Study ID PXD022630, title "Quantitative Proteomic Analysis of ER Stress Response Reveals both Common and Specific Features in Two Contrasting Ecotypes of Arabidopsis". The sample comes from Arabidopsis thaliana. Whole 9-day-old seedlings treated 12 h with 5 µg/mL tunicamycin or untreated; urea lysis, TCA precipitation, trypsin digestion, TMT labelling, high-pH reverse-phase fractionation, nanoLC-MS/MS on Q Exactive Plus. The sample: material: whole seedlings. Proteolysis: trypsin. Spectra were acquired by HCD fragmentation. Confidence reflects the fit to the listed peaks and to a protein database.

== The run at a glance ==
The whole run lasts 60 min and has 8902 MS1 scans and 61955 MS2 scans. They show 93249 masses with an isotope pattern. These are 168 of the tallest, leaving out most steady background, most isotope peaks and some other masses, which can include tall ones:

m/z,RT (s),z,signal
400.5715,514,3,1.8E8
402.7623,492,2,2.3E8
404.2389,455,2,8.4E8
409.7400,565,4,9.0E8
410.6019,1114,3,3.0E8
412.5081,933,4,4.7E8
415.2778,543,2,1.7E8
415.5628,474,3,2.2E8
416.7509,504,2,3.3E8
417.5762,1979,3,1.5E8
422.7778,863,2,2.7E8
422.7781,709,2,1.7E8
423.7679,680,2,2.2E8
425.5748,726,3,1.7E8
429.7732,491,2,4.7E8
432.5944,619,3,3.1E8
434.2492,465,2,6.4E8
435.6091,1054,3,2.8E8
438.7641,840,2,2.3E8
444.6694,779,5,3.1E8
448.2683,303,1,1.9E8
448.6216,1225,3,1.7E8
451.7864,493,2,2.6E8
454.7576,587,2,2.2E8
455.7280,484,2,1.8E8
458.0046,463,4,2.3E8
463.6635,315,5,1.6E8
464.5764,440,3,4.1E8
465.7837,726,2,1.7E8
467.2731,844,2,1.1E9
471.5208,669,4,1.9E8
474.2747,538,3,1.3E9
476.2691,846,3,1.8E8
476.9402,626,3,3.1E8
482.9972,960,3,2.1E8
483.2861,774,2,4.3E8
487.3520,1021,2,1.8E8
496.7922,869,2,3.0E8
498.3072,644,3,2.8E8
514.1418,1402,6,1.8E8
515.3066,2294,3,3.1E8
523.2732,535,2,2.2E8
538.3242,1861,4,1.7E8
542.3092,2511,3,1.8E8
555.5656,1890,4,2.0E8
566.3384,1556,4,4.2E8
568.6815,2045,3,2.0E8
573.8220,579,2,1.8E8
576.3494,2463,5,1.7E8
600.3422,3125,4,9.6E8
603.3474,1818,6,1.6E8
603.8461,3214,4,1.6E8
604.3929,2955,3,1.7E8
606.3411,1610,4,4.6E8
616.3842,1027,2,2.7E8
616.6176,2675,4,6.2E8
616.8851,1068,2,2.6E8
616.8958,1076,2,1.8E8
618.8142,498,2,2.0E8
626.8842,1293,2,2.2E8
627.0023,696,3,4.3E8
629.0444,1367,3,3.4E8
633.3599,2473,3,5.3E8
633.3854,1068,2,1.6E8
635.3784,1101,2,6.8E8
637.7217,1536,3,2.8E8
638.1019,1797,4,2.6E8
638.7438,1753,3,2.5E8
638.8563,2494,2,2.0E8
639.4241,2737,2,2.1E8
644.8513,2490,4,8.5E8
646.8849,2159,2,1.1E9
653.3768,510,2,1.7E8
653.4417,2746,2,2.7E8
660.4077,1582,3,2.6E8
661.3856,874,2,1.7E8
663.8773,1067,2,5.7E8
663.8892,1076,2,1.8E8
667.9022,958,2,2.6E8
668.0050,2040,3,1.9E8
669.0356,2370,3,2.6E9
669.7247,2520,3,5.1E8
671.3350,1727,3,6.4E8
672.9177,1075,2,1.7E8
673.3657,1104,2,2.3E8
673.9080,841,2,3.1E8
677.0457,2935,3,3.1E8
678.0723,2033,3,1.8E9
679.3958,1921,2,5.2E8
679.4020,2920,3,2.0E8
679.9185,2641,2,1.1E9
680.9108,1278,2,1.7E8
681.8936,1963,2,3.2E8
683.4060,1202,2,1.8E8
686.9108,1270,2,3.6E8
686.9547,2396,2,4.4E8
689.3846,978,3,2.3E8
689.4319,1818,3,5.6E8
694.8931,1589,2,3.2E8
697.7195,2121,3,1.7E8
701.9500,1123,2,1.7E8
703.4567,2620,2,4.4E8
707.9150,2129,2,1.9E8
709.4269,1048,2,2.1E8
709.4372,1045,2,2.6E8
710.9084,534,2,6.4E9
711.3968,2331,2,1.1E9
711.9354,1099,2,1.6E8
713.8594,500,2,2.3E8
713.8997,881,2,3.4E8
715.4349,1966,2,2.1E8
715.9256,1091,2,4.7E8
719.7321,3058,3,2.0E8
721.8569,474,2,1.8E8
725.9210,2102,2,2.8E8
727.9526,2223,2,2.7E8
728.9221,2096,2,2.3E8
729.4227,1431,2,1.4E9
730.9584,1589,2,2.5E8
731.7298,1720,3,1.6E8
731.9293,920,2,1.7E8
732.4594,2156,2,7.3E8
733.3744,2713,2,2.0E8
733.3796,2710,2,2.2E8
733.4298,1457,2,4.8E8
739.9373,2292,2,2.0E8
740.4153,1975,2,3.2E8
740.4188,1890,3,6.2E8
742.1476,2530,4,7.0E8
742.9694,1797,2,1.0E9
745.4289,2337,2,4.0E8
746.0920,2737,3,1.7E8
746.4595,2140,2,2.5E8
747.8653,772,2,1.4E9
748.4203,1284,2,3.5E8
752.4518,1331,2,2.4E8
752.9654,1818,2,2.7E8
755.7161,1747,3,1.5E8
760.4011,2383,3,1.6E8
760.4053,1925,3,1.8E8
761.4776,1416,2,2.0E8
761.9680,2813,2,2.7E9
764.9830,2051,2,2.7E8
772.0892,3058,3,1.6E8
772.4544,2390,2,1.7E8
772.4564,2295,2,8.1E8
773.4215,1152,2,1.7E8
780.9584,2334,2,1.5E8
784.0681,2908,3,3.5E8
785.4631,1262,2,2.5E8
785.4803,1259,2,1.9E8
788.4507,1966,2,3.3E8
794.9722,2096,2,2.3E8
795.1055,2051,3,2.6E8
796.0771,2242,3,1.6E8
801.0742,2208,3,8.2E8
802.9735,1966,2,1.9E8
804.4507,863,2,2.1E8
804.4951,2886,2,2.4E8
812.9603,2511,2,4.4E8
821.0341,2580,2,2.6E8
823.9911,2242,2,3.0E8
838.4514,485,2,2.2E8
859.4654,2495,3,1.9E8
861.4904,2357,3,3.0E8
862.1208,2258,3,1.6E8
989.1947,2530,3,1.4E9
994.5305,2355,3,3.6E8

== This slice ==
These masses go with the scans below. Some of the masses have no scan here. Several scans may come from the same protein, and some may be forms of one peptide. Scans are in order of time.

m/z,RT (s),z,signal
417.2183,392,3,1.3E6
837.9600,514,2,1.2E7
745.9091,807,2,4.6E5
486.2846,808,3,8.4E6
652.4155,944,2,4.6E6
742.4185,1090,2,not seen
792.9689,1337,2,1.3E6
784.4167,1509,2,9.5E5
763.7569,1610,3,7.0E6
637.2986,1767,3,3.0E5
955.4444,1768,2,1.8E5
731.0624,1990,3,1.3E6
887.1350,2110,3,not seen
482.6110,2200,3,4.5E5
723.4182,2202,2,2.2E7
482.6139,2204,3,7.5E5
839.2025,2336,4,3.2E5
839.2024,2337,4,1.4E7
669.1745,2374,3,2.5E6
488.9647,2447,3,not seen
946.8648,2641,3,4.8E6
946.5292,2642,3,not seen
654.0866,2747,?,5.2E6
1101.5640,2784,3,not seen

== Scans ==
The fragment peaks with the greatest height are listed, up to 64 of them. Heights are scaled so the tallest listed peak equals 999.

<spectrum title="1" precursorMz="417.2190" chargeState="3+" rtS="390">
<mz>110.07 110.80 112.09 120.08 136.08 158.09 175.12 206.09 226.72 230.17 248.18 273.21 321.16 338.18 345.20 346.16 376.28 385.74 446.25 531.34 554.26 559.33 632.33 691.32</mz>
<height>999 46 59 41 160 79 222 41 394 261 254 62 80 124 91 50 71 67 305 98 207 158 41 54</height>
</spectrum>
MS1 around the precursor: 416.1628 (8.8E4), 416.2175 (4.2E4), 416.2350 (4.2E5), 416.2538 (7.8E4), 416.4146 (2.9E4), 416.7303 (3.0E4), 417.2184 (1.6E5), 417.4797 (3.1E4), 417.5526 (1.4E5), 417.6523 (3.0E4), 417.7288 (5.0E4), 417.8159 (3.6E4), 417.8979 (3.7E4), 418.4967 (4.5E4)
Best candidate: (+229.16)-DTLHSEYR (0.90)
Source protein: Abscisic-aldehyde oxidase (AAO3, Q7G9P4)
Assignments:
110.07 H immonium
112.09 R-NH3 immonium
136.08 Y immonium
158.09 y1-NH3
175.12 y1
230.17 intact tag
321.16 y2-NH3
338.18 y2
345.20 b1
346.16 y5++
446.25 b2
531.34 a3
554.26 y4
559.33 b3
691.32 y5

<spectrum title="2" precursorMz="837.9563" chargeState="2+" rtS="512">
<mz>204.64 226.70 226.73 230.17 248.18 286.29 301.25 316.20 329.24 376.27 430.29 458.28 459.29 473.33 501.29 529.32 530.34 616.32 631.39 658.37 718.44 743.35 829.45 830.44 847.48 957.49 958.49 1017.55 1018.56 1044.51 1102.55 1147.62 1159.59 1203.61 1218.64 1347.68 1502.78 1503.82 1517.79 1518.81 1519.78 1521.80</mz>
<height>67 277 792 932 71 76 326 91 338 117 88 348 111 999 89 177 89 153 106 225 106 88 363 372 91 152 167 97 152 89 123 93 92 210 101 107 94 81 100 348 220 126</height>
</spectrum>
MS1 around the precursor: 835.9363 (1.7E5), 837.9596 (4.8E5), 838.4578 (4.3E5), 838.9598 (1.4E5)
Best candidate: (+229.16)-VEAEGNQSGTPK(+229.16) (0.90)
Source protein: Peptidyl-prolyl cis-trans isomerase CYP20-1 (CYP20-1, Q9SP02)
Assignments:
230.17 intact tag
301.25 a1
329.24 b1
376.27 y1
430.29 a2
458.28 b2
459.29 b2 iso1
473.33 y2
529.32 b3
631.39 y4
658.37 b4
718.44 y5
829.45 b6
830.44 b6 iso1
957.49 b7
958.49 b7 iso1
1017.55 y8
1044.51 b8

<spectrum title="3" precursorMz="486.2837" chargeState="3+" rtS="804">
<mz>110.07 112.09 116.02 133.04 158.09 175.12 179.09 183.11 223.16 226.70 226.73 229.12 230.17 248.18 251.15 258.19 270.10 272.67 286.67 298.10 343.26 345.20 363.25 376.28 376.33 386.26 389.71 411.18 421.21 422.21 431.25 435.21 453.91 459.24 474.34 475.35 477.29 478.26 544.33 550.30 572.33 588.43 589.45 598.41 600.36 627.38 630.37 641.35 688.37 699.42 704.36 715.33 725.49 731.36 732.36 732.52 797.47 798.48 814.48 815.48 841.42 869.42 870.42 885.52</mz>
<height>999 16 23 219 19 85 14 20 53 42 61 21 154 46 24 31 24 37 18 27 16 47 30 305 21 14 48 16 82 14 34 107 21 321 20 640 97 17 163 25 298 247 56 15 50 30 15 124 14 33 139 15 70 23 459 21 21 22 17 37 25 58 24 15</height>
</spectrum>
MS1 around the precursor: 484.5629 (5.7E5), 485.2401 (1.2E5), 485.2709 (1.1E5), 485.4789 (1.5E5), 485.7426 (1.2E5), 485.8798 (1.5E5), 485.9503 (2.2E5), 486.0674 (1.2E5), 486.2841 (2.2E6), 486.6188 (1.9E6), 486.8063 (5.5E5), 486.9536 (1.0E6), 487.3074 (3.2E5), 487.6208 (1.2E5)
Best candidate: (+229.16)-DNIC(+57.02)HIVK(+229.16) (0.90)
Source protein: phosphoribosylaminoimidazole carboxylase (At2g37690, O80937)
Assignments:
110.07 H immonium
133.04 C(cam) immonium
223.16 HI-CO internal
230.17 intact tag
251.15 HI internal
270.10 C(+57.02)H-CO internal
298.10 C(+57.02)H internal
345.20 b1
363.25 y4++
376.28 y1
411.18 IC(+57.02)H internal
431.25 a2
435.21 b5++
459.24 b2
475.35 y2
544.33 a3
572.33 b3
588.43 y3
704.36 a4
715.33 b4-NH3
725.49 y4
732.36 b4
841.42 a5
869.42 b5
870.42 b5 iso1
885.52 y5

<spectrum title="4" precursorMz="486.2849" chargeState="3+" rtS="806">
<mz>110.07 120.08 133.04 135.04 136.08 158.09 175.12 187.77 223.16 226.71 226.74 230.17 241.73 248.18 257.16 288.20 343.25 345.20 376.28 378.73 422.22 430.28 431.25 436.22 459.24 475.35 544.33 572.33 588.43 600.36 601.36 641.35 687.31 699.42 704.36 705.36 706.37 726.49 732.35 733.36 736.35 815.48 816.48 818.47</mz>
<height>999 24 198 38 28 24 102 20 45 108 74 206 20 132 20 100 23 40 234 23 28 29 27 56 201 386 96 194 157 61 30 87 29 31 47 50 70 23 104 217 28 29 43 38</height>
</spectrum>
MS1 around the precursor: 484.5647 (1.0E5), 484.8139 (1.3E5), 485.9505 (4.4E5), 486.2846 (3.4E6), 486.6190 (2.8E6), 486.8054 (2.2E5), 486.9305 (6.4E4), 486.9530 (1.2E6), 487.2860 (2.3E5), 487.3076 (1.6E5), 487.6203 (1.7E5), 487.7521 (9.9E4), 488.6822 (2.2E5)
Same precursor as scan 3 and at about the same time. Recurring here: that scan's b1, b2, b3, b4, y1, y2 and y3.
Best candidate: (+229.16)-DNIC(+57.02)HIVK(+229.16) (0.90)
Source protein: phosphoribosylaminoimidazole carboxylase (At2g37690, O80937)
Assignments:
110.07 H immonium
133.04 C(cam) immonium
230.17 intact tag
345.20 b1
376.28 y1
431.25 a2
459.24 b2
475.35 y2
544.33 a3
572.33 b3
588.43 y3
704.36 a4
732.35 b4

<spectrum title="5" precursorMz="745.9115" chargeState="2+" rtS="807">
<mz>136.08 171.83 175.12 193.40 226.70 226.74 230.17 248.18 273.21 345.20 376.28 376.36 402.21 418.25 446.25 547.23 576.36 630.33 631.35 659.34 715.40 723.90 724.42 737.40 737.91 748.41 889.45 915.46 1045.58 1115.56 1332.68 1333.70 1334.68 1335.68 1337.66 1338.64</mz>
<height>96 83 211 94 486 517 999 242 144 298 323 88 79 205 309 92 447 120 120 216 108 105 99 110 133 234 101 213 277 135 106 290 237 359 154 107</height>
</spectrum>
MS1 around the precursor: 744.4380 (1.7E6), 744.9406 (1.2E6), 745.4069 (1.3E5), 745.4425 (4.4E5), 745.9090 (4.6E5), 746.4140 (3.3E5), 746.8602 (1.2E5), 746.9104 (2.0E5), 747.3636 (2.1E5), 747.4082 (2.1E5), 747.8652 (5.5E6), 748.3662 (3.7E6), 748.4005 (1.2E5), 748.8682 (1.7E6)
Best candidate: (+229.16)-DTPSIGDAEK(+229.16) (0.85)
Source protein: 25S rRNA (cytosine-C(5))-methyltransferase NSUN5 (NSUN5, Q8GYE8)
Assignments:
230.17 intact tag
345.20 b1
376.28 y1
418.25 a2
446.25 b2
576.36 y3
630.33 b4
737.40 p-NH3++
737.91 p-NH3++ iso1
748.41 y5
915.46 b7
1045.58 y8
1115.56 b9

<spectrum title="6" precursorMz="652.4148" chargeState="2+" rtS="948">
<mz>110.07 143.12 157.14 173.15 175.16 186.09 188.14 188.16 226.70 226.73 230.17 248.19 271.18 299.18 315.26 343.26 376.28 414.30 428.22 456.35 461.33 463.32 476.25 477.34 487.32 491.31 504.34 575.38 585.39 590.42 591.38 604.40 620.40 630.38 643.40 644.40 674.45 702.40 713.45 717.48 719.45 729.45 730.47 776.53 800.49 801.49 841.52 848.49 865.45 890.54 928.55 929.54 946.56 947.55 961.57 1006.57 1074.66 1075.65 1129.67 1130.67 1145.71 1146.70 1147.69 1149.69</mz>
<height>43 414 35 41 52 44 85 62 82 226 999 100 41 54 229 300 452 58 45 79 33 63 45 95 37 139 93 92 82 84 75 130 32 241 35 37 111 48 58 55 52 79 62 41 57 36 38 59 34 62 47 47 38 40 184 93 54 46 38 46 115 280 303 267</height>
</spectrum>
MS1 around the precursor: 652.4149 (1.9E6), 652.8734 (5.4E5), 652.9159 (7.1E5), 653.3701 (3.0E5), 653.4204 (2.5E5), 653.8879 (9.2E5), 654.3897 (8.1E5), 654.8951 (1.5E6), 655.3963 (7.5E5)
Best candidate: (+229.16)-LATDVAQK(+229.16) (0.99)
Source protein: phosphoribosylaminoimidazole carboxylase (At2g37690, O80937)
Assignments:
230.17 intact tag
299.18 VAQ internal
315.26 a1
343.26 b1
376.28 y1
414.30 b2
487.32 y2-NH3
504.34 y2
575.38 y3
630.38 b4
643.40 p-H2O++
674.45 y4
729.45 b5
730.47 b5 iso1
800.49 b6
801.49 b6 iso1
890.54 y6
928.55 b7
929.54 b7 iso1
961.57 y7

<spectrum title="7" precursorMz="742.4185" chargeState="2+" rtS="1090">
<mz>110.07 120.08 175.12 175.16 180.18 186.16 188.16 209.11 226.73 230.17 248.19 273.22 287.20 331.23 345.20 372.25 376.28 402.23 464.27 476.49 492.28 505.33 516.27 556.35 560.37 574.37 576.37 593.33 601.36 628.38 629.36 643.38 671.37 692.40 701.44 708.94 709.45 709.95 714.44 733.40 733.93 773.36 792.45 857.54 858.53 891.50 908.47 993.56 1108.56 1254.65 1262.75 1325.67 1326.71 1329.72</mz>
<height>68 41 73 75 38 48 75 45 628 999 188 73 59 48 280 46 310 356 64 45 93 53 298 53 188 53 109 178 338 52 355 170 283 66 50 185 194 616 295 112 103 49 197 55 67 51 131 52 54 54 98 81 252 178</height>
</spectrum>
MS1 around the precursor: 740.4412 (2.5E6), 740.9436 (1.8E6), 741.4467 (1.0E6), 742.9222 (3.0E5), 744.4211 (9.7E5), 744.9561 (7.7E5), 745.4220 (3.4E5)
Best candidate: (+229.16)-DFTVSEAEK(+229.16) (0.99)
Source protein: Abscisic-aldehyde oxidase (AAO3, Q7G9P4)
Assignments:
120.08 F immonium
230.17 intact tag
345.20 b1
376.28 y1
464.27 a2
492.28 b2
505.33 y2
576.37 y3
593.33 b3
692.40 b4
792.45 y5
891.50 y6
908.47 b6
1108.56 b8

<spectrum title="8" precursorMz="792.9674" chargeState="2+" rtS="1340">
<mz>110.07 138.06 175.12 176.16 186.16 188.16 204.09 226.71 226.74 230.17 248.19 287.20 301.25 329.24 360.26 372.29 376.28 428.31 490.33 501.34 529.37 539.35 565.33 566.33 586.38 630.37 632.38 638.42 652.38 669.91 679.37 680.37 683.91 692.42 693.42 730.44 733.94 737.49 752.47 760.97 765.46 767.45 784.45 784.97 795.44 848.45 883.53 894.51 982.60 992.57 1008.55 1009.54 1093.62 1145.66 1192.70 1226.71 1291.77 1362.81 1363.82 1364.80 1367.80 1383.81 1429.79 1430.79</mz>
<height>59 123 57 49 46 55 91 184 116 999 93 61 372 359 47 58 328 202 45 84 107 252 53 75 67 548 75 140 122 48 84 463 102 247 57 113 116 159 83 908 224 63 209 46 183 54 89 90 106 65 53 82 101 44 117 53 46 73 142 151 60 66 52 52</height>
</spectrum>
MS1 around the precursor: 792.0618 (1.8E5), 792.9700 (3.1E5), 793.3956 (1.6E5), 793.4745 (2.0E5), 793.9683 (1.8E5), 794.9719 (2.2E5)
Best candidate: (+229.16)-VVTGM(+15.99)DVVYK(+229.16) (0.99)
Source protein: Peptidyl-prolyl cis-trans isomerase CYP20-1 (CYP20-1, Q9SP02)
Assignments:
230.17 intact tag
301.25 a1
329.24 b1
376.28 y1
428.31 b2
529.37 b3
539.35 y2
586.38 b4
638.42 y3
737.49 y4
760.97 p-CH4SO++
784.45 p-NH3++
848.45 b6
883.53 b7-CH4SO
982.60 b8-CH4SO
992.57 y7-CH4SO
1093.62 y8-CH4SO
1145.66 b9-CH4SO
1192.70 y9-CH4SO

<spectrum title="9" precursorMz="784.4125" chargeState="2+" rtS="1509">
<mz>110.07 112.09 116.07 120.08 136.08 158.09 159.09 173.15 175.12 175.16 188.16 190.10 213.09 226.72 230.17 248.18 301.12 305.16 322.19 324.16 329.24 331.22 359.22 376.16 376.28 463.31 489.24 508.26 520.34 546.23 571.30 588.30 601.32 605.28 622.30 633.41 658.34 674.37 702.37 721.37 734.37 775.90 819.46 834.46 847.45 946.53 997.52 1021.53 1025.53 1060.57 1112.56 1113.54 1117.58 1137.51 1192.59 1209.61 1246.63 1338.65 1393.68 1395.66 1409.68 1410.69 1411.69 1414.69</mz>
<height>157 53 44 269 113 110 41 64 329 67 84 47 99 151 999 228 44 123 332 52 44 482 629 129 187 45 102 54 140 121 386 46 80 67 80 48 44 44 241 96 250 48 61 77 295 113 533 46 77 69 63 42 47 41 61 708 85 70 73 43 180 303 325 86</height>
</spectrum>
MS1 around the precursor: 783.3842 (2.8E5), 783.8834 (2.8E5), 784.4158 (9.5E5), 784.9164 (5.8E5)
Best candidate: (+229.16)-EPDYLVNGEFR (0.99)
Source protein: dolichyl-diphosphooligosaccharide--protein glycotransferase (AXX17_At1g35020, A0A178WEH8)
Assignments:
112.09 R-NH3 immonium
120.08 F immonium
136.08 Y immonium
158.09 y1-NH3
175.12 y1
213.09 PD internal
230.17 intact tag
301.12 NGE internal
305.16 y2-NH3
322.19 y2
331.22 a1
359.22 b1
376.16 PDY internal
489.24 PDYL internal
508.26 y4
571.30 b3
588.30 PDYLV internal
605.28 y5-NH3
622.30 y5
721.37 y6
734.37 b4
775.90 p-NH3++
819.46 a5
834.46 y7
847.45 b5
946.53 b6
997.52 y8
1060.57 b7
1112.56 y9
1192.59 y10-NH3
1209.61 y10
1246.63 b9

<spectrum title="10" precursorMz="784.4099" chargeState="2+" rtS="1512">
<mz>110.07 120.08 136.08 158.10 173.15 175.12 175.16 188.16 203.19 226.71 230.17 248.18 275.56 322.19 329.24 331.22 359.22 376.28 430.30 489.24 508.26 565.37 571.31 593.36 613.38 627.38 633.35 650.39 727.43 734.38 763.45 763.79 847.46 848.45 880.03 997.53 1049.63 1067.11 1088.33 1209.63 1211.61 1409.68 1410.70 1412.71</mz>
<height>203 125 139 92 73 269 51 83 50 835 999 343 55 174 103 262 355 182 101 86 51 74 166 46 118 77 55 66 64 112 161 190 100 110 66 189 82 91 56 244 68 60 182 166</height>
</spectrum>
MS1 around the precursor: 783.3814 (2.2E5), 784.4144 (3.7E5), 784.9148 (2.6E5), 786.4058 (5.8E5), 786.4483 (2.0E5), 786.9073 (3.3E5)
The same precursor as scan 9 and at about the same time. The peaks in common include scan 9's b3, b4, b5, y1, y2, y4, y8 and y10.
Best candidate: (+229.16)-EPDYLVNGEFR (0.99)
Source protein: dolichyl-diphosphooligosaccharide--protein glycotransferase (AXX17_At1g35020, A0A178WEH8)
Assignments:
120.08 F immonium
136.08 Y immonium
158.10 y1-NH3
175.12 y1
230.17 intact tag
322.19 y2
331.22 a1
359.22 b1
489.24 PDYL internal
508.26 y4
571.31 b3
734.38 b4
847.46 b5
997.53 y8
1209.63 y10

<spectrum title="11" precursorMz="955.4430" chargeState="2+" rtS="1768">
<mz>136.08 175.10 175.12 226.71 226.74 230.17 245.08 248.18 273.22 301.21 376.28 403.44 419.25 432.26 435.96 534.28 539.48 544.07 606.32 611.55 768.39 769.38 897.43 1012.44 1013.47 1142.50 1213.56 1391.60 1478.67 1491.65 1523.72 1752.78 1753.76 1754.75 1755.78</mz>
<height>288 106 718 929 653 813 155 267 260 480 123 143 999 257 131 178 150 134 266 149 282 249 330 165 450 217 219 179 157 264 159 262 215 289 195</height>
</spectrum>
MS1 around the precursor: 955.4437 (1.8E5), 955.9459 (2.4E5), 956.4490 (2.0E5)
Best candidate: (+229.16)-AMSSYEDEAYDIMR (0.99)
Source protein: dolichyl-diphosphooligosaccharide--protein glycotransferase (AXX17_At1g35020, A0A178WEH8)
Assignments:
136.08 Y immonium
175.12 y1
230.17 intact tag
245.08 ED internal
273.22 a1
301.21 b1
419.25 y3
432.26 b2
534.28 y4
606.32 b4
768.39 y6
769.38 b5
897.43 y7
1012.44 y8
1013.47 b7
1142.50 b8
1213.56 b9
1391.60 y11
1478.67 y12
1491.65 b11

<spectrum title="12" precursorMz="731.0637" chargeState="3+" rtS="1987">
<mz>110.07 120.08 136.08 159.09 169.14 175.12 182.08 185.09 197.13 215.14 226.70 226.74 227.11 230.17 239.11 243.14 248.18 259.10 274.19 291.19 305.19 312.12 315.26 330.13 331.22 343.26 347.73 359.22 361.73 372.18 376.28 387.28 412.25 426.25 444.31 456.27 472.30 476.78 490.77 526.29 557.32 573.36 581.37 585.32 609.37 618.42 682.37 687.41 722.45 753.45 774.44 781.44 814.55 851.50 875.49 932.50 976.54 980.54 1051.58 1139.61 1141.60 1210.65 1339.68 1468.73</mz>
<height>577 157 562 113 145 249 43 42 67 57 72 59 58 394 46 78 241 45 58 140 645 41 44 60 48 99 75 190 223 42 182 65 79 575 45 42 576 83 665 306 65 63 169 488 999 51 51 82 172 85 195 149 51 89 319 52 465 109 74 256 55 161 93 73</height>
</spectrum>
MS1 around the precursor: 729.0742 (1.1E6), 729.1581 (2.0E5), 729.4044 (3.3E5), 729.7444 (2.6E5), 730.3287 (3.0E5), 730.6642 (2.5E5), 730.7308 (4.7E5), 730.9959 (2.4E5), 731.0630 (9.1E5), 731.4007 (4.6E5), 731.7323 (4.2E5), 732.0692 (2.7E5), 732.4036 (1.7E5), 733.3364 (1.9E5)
Best candidate: (+229.16)-LEHLEEAYTTSNWIVR with an M+1 precursor (0.99)
Source protein: dolichyl-diphosphooligosaccharide--protein glycotransferase (AXX17_At1g35020, A0A178WEH8)
Assignments:
110.07 H immonium
136.08 Y immonium
159.09 W immonium
175.12 y1
215.14 LE-CO internal
230.17 intact tag
243.14 LE internal
259.10 EE internal
274.19 y2
305.19 b3++
312.12 EEA-H2O internal
315.26 a1
330.13 EEA internal
343.26 b1
361.73 b4++
372.18 LEE internal
387.28 y3
426.25 b5++
444.31 a2
472.30 b2
490.77 b6++
526.29 b7++
573.36 y4
581.37 a3
609.37 b3
687.41 y5
722.45 b4
774.44 y6
851.50 b5
875.49 y7
976.54 y8
980.54 b6
1051.58 b7
1139.61 y9
1210.65 y10
1339.68 y11
1468.73 y12

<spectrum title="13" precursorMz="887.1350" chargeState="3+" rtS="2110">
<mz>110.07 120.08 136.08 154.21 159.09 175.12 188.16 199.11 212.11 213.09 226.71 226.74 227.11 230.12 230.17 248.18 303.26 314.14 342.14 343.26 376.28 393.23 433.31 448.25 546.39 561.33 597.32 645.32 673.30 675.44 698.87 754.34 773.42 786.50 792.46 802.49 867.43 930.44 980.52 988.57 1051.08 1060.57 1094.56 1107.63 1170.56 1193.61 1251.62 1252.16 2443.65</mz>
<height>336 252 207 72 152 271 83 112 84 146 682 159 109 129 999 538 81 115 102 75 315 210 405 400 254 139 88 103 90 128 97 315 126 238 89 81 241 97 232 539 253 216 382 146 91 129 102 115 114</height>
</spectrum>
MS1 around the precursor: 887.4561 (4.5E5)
Best candidate: (+229.16)-FC(+57.02)GC(+57.02)LLNVM(+15.99)TQTPSEEIGK(+229.16) with an M+1 precursor (0.98)
Source protein: Pentatricopeptide repeat-containing protein At4g16390, chloroplastic (P67, Q8GWE0)
Assignments:
120.08 F immonium
230.17 intact tag
314.14 PSE internal
376.28 y1
433.31 y2
546.39 y3
675.44 y4
754.34 b4
867.43 b5
980.52 b6
988.57 y7
1094.56 b7
1193.61 b8

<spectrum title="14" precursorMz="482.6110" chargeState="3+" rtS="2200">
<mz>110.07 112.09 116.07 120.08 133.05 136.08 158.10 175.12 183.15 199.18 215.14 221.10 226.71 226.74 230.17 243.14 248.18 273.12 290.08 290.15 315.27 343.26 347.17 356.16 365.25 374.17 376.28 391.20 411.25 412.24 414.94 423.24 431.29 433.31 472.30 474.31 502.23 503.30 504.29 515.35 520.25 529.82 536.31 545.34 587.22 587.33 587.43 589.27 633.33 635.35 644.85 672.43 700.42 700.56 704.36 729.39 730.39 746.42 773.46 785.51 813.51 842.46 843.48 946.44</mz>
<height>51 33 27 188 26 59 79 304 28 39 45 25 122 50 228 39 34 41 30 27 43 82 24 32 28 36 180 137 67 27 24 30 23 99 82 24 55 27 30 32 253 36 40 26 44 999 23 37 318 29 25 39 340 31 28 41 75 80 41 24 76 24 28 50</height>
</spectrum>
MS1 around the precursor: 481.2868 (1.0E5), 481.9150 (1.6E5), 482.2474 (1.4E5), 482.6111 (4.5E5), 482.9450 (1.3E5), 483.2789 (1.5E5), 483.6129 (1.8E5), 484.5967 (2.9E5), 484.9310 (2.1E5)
Best candidate: (+229.16)-LEDILLETDR (0.99)
Source protein: Probable methyltransferase PMT14 (At4g18030, Q94EJ6)
Assignments:
112.09 R-NH3 immonium
158.10 y1-NH3
175.12 y1
215.14 LE-CO internal
230.17 intact tag
243.14 LE internal
273.12 y2-NH3
290.15 y2
315.27 a1
343.26 b1
374.17 y3-NH3
391.20 y3
472.30 b2
502.23 y4-H2O
520.25 y4
587.33 b3
633.33 y5
672.43 a4
700.42 b4
729.39 y6-NH3
746.42 y6
785.51 a5
813.51 b5

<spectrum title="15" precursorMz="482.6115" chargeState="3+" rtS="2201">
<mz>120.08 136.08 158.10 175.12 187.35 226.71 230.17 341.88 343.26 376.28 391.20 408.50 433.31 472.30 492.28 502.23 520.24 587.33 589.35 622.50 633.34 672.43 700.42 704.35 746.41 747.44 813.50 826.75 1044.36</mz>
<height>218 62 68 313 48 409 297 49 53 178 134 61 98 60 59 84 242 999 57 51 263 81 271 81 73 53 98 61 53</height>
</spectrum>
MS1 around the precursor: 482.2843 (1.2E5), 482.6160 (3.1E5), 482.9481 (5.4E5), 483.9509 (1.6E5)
The same precursor as scan 14 and at about the same time. The peaks in common include that scan's b3, b4, b5, y1, y3, y4, y5 and y6.
Best candidate: (+229.16)-LEDILLETDR (0.99)
Source protein: Probable methyltransferase PMT14 (At4g18030, Q94EJ6)
Assignments:
158.10 y1-NH3
175.12 y1
230.17 intact tag
343.26 b1
391.20 y3
472.30 b2
502.23 y4-H2O
520.24 y4
587.33 b3
633.34 y5
672.43 a4
700.42 b4
746.41 y6
813.50 b5

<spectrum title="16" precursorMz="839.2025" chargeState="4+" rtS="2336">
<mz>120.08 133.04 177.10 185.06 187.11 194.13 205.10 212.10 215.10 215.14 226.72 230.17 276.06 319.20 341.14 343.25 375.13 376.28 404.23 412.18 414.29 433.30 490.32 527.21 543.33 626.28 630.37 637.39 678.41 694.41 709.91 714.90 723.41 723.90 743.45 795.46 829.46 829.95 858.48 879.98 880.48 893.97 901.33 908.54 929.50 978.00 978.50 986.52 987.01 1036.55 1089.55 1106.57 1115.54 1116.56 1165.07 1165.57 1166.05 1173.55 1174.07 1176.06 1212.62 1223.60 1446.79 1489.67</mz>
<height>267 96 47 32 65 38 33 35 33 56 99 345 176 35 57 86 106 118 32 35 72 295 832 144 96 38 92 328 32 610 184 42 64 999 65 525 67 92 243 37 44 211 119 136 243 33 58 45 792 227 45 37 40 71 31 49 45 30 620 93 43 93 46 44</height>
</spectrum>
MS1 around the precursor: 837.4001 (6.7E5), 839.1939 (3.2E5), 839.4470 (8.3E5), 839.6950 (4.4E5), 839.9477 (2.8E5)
Best candidate: (+229.16)-LAESLDAC(+57.02)K(+229.16)PNEADVC(+57.02)DVITGFGGK(+229.16) (0.99)
Source protein: Pentatricopeptide repeat-containing protein At4g16390, chloroplastic (P67, Q8GWE0)
Assignments:
120.08 F immonium
133.04 C(cam) immonium
177.10 GF-CO internal
187.11 DV-CO internal
205.10 GF internal
212.10 PN internal
215.10 DV internal
215.14 IT internal
230.17 intact tag
276.06 C(+57.02)D internal
319.20 y4++
341.14 PNE internal
343.25 b1
375.13 DVC(+57.02) internal
376.28 y1
412.18 PNEA internal
414.29 b2
433.30 y2
490.32 y3
527.21 PNEAD internal
543.33 b3
626.28 PNEADV internal
630.37 b4
637.39 y4
694.41 y5
714.90 b9-H2O++
723.90 b9++
743.45 b5
795.46 y6
829.46 b11++
829.95 b11++ iso1
858.48 b6
893.97 b12++
908.54 y7
978.00 b14-H2O++
978.50 b14-NH3++
987.01 b14++
1036.55 b15++
1089.55 b8
1116.56 b16++
1165.07 b17-H2O++
1165.57 b17-H2O++ iso1
1174.07 b17++
1223.60 b18++
1446.79 b9

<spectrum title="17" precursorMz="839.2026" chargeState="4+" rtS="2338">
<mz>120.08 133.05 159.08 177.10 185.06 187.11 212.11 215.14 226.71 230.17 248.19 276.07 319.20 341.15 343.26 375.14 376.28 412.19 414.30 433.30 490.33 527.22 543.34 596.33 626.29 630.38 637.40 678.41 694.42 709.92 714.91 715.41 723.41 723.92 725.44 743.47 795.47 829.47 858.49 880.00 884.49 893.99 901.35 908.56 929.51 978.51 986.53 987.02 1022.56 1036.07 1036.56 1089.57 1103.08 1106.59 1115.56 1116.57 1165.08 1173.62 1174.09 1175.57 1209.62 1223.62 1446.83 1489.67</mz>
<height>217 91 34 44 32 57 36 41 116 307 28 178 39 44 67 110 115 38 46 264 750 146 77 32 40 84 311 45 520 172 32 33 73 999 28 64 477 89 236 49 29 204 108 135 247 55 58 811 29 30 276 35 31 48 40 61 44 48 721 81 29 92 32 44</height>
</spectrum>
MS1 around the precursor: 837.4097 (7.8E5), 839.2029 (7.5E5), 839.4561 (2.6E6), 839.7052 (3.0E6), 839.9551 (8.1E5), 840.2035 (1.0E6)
Same precursor as scan 16 and at about the same time. Recurring here: that scan's y1, y2, y3, y4, y4++, y5, y6 and y7.
Best candidate: (+229.16)-LAESLDAC(+57.02)K(+229.16)PNEADVC(+57.02)DVITGFGGK(+229.16) (0.99)
Source protein: Pentatricopeptide repeat-containing protein At4g16390, chloroplastic (P67, Q8GWE0)
Assignments:
120.08 F immonium
133.05 C(cam) immonium
159.08 TG internal
212.11 PN internal
215.14 IT internal
230.17 intact tag
276.07 C(+57.02)D internal
319.20 y4++
341.15 PNE internal
343.26 b1
375.14 DVC(+57.02) internal
376.28 y1
412.19 PNEA internal
414.30 b2
433.30 y2
490.33 y3
527.22 PNEAD internal
543.34 b3
626.29 PNEADV internal
630.38 b4
637.40 y4
694.42 y5
714.91 b9-H2O++
715.41 b9-H2O++ iso1
723.92 b9++
743.47 b5
795.47 y6
829.47 b11++
858.49 b6
893.99 b12++
908.56 y7
978.51 b14-NH3++
987.02 b14++
1036.56 b15++
1089.57 b8
1116.57 b16++
1165.08 b17-H2O++
1174.09 b17++
1223.62 b18++
1446.83 b9

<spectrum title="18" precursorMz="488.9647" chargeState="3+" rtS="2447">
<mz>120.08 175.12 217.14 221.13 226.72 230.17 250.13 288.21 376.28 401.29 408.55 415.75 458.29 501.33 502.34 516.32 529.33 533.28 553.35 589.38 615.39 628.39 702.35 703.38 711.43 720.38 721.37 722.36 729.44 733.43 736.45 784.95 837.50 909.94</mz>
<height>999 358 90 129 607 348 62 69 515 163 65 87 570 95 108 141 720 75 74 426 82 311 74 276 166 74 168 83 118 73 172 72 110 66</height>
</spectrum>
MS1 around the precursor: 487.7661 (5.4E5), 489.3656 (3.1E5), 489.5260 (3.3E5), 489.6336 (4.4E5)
Best candidate: (+229.16)-IDAVTFSTLIR (0.99)
Source protein: Pentatricopeptide repeat-containing protein At4g16390, chloroplastic (P67, Q8GWE0)
Assignments:
120.08 F immonium
175.12 y1
230.17 intact tag
288.21 y2
401.29 y3
458.29 b2
501.33 a3
529.33 b3
589.38 y5
628.39 b4
711.43 b5-H2O
729.44 b5
736.45 y6
837.50 y7

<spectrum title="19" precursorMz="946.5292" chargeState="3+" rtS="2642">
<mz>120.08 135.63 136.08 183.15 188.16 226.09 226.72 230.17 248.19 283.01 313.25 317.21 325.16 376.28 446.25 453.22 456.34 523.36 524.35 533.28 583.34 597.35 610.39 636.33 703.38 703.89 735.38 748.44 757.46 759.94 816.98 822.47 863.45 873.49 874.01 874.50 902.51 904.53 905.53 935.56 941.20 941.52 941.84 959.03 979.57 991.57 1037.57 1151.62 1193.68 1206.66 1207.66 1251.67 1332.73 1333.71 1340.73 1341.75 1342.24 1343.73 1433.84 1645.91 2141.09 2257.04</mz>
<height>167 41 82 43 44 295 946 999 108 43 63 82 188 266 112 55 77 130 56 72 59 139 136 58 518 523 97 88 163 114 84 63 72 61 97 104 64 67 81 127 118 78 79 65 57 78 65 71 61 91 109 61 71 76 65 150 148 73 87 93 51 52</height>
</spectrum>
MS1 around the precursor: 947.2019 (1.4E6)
Best candidate: (+229.16)-SESMATK(+229.16)PDLLNTSFFSFK(+229.16) (0.99)
Source protein: dolichyl-diphosphooligosaccharide--protein glycotransferase (AXX17_At1g35020, A0A178WEH8)
Assignments:
120.08 F immonium
230.17 intact tag
317.21 b1
376.28 y1
446.25 b2
523.36 y2
524.35 y2 iso1
533.28 b3
597.35 b7++
610.39 y3
703.38 b9++
703.89 b9++ iso1
735.38 b5
757.46 y4
759.94 b10++
873.49 b12++
904.53 y5
959.03 b14-NH3++
991.57 y6
1193.68 b7
1206.66 y8
1207.66 y8 iso1

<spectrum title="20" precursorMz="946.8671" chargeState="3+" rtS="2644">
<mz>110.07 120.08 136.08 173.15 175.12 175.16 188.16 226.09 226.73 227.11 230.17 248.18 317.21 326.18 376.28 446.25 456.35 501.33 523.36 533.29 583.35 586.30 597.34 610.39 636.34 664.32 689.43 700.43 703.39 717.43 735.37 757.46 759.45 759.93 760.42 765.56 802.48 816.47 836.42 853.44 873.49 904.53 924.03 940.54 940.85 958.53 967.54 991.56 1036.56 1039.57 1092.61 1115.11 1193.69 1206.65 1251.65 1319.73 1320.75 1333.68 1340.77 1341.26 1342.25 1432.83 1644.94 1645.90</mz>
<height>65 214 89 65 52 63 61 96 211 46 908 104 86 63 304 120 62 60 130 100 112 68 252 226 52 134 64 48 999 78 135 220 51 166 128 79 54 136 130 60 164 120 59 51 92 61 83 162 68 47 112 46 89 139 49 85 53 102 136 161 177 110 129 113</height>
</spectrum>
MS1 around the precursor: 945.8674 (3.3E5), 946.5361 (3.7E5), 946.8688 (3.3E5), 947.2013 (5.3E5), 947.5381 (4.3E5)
Best candidate: (+229.16)-SESMATK(+229.16)PDLLNTSFFSFK(+229.16) with an M+1 precursor (0.99)
Source protein: dolichyl-diphosphooligosaccharide--protein glycotransferase (AXX17_At1g35020, A0A178WEH8)
Assignments:
120.08 F immonium
230.17 intact tag
317.21 b1
326.18 PDL internal
376.28 y1
446.25 b2
523.36 y2
533.29 b3
597.34 b7++
610.39 y3
636.34 a4
664.32 b4
703.39 b9++
735.37 b5
757.46 y4
759.93 b10++
760.42 b10++ iso1
816.47 b11++
836.42 b6
873.49 b12++
904.53 y5
924.03 b13++
940.54 p-H2O+++
940.85 p-NH3+++
958.53 b14-H2O++
967.54 b14++
991.56 y6
1092.61 y7
1193.69 b7
1206.65 y8
1319.73 y9
1320.75 y9 iso1
1432.83 y10
1644.94 y12

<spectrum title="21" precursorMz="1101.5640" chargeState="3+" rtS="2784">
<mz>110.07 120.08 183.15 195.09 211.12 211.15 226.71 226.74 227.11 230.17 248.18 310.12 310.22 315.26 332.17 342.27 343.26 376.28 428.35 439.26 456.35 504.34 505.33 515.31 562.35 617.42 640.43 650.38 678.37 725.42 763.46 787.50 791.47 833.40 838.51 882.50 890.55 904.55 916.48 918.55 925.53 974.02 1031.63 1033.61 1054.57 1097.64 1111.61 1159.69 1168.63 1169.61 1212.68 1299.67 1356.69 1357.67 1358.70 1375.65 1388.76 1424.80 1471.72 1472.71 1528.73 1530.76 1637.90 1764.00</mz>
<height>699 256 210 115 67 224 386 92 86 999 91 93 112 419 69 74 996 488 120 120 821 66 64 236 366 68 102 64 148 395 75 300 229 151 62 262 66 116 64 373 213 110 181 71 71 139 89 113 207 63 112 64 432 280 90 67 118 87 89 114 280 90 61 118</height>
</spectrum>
Best candidate: (+229.16)-IIPSFMLQGGDFTHGN(+0.98)GMGGESIYGEK(+229.16) with an M+1 precursor (0.90)
Source protein: Peptidyl-prolyl cis-trans isomerase CYP20-1 (CYP20-1, Q9SP02)
Assignments:
110.07 H immonium
120.08 F immonium
183.15 IP-CO internal
195.09 HG internal
211.15 IP internal
230.17 intact tag
310.12 HGN(+0.98) internal
315.26 a1
332.17 PSF internal
343.26 b1
376.28 y1
428.35 a2
456.35 b2
505.33 y2
562.35 y3
640.43 b4
725.42 y4
787.50 b5
833.40 y14++
838.51 y5
890.55 a6
918.55 b6
925.53 y6
1031.63 b7
1054.57 y7
1111.61 y8
1159.69 b8
1168.63 y9
1299.67 y10
1356.69 y11
1357.67 y11 iso1
1358.70 y11 iso2
1388.76 b11
1471.72 y12
1472.71 y12 iso1
1528.73 y13

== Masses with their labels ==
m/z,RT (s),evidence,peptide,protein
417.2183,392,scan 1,(+229.16)-DTLHSEYR,AAO3
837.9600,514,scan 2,(+229.16)-VEAEGNQSGTPK(+229.16),CYP20-1
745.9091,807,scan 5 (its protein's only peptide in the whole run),(+229.16)-DTPSIGDAEK(+229.16),NSUN5 (rests on one peptide)
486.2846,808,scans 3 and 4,(+229.16)-DNIC(+57.02)HIVK(+229.16),phosphoribosylaminoimidazole carboxylase (O80937)
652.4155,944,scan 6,(+229.16)-LATDVAQK(+229.16),phosphoribosylaminoimidazole carboxylase (O80937)
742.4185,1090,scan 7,(+229.16)-DFTVSEAEK(+229.16),AAO3
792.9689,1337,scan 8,(+229.16)-VVTGM(+15.99)DVVYK(+229.16),CYP20-1
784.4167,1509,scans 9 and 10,(+229.16)-EPDYLVNGEFR,dolichyl-diphosphooligosaccharide--protein glycotransferase (A0A178WEH8)
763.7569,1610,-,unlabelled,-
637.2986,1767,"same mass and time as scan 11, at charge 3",(+229.16)-AMSSYEDEAYDIMR,dolichyl-diphosphooligosaccharide--protein glycotransferase (A0A178WEH8)
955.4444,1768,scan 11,(+229.16)-AMSSYEDEAYDIMR,dolichyl-diphosphooligosaccharide--protein glycotransferase (A0A178WEH8)
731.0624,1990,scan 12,(+229.16)-LEHLEEAYTTSNWIVR with an M+1 precursor,dolichyl-diphosphooligosaccharide--protein glycotransferase (A0A178WEH8)
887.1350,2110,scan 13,(+229.16)-FC(+57.02)GC(+57.02)LLNVM(+15.99)TQTPSEEIGK(+229.16) with an M+1 precursor,P67
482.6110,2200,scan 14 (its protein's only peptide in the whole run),(+229.16)-LEDILLETDR,At4g18030 (rests on one peptide)
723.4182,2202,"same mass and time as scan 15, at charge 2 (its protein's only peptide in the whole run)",(+229.16)-LEDILLETDR,At4g18030 (rests on one peptide)
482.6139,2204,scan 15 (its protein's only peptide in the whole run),(+229.16)-LEDILLETDR,At4g18030 (rests on one peptide)
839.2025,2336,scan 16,(+229.16)-LAESLDAC(+57.02)K(+229.16)PNEADVC(+57.02)DVITGFGGK(+229.16),P67
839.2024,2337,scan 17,(+229.16)-LAESLDAC(+57.02)K(+229.16)PNEADVC(+57.02)DVITGFGGK(+229.16),P67
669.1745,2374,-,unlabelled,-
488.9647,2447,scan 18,(+229.16)-IDAVTFSTLIR,P67
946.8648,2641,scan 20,(+229.16)-SESMATK(+229.16)PDLLNTSFFSFK(+229.16) with an M+1 precursor,dolichyl-diphosphooligosaccharide--protein glycotransferase (A0A178WEH8)
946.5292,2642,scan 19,(+229.16)-SESMATK(+229.16)PDLLNTSFFSFK(+229.16),dolichyl-diphosphooligosaccharide--protein glycotransferase (A0A178WEH8)
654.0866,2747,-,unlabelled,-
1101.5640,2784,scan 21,(+229.16)-IIPSFMLQGGDFTHGN(+0.98)GMGGESIYGEK(+229.16) with an M+1 precursor,CYP20-1

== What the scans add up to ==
- Scans 1 and 7: 2 peptides of Abscisic-aldehyde oxidase (AAO3, Q7G9P4). These scans cover residues 135-143 and 498-505 of its 1332 residues.
- Scans 2, 8 and 21: 3 peptides of Peptidyl-prolyl cis-trans isomerase CYP20-1 (CYP20-1, Q9SP02). These scans cover residues 94-120 and 170-191 of its 204 residues.
- Scans 3, 4 and 6: 2 peptides of phosphoribosylaminoimidazole carboxylase (At2g37690, O80937). These scans cover residues 300-307 and 319-326 of its 645 residues.
- Scans 9, 10, 11, 12, 19 and 20: 4 peptides of dolichyl-diphosphooligosaccharide--protein glycotransferase (AXX17_At1g35020, A0A178WEH8). These scans cover residues 10-28, 595-608, 649-659 and 709-724 of its 735 residues.
- Scans 13, 16, 17 and 18: 3 peptides of Pentatricopeptide repeat-containing protein At4g16390, chloroplastic (P67, Q8GWE0). These scans cover residues 115-139, 278-288 and 493-511 of its 702 residues.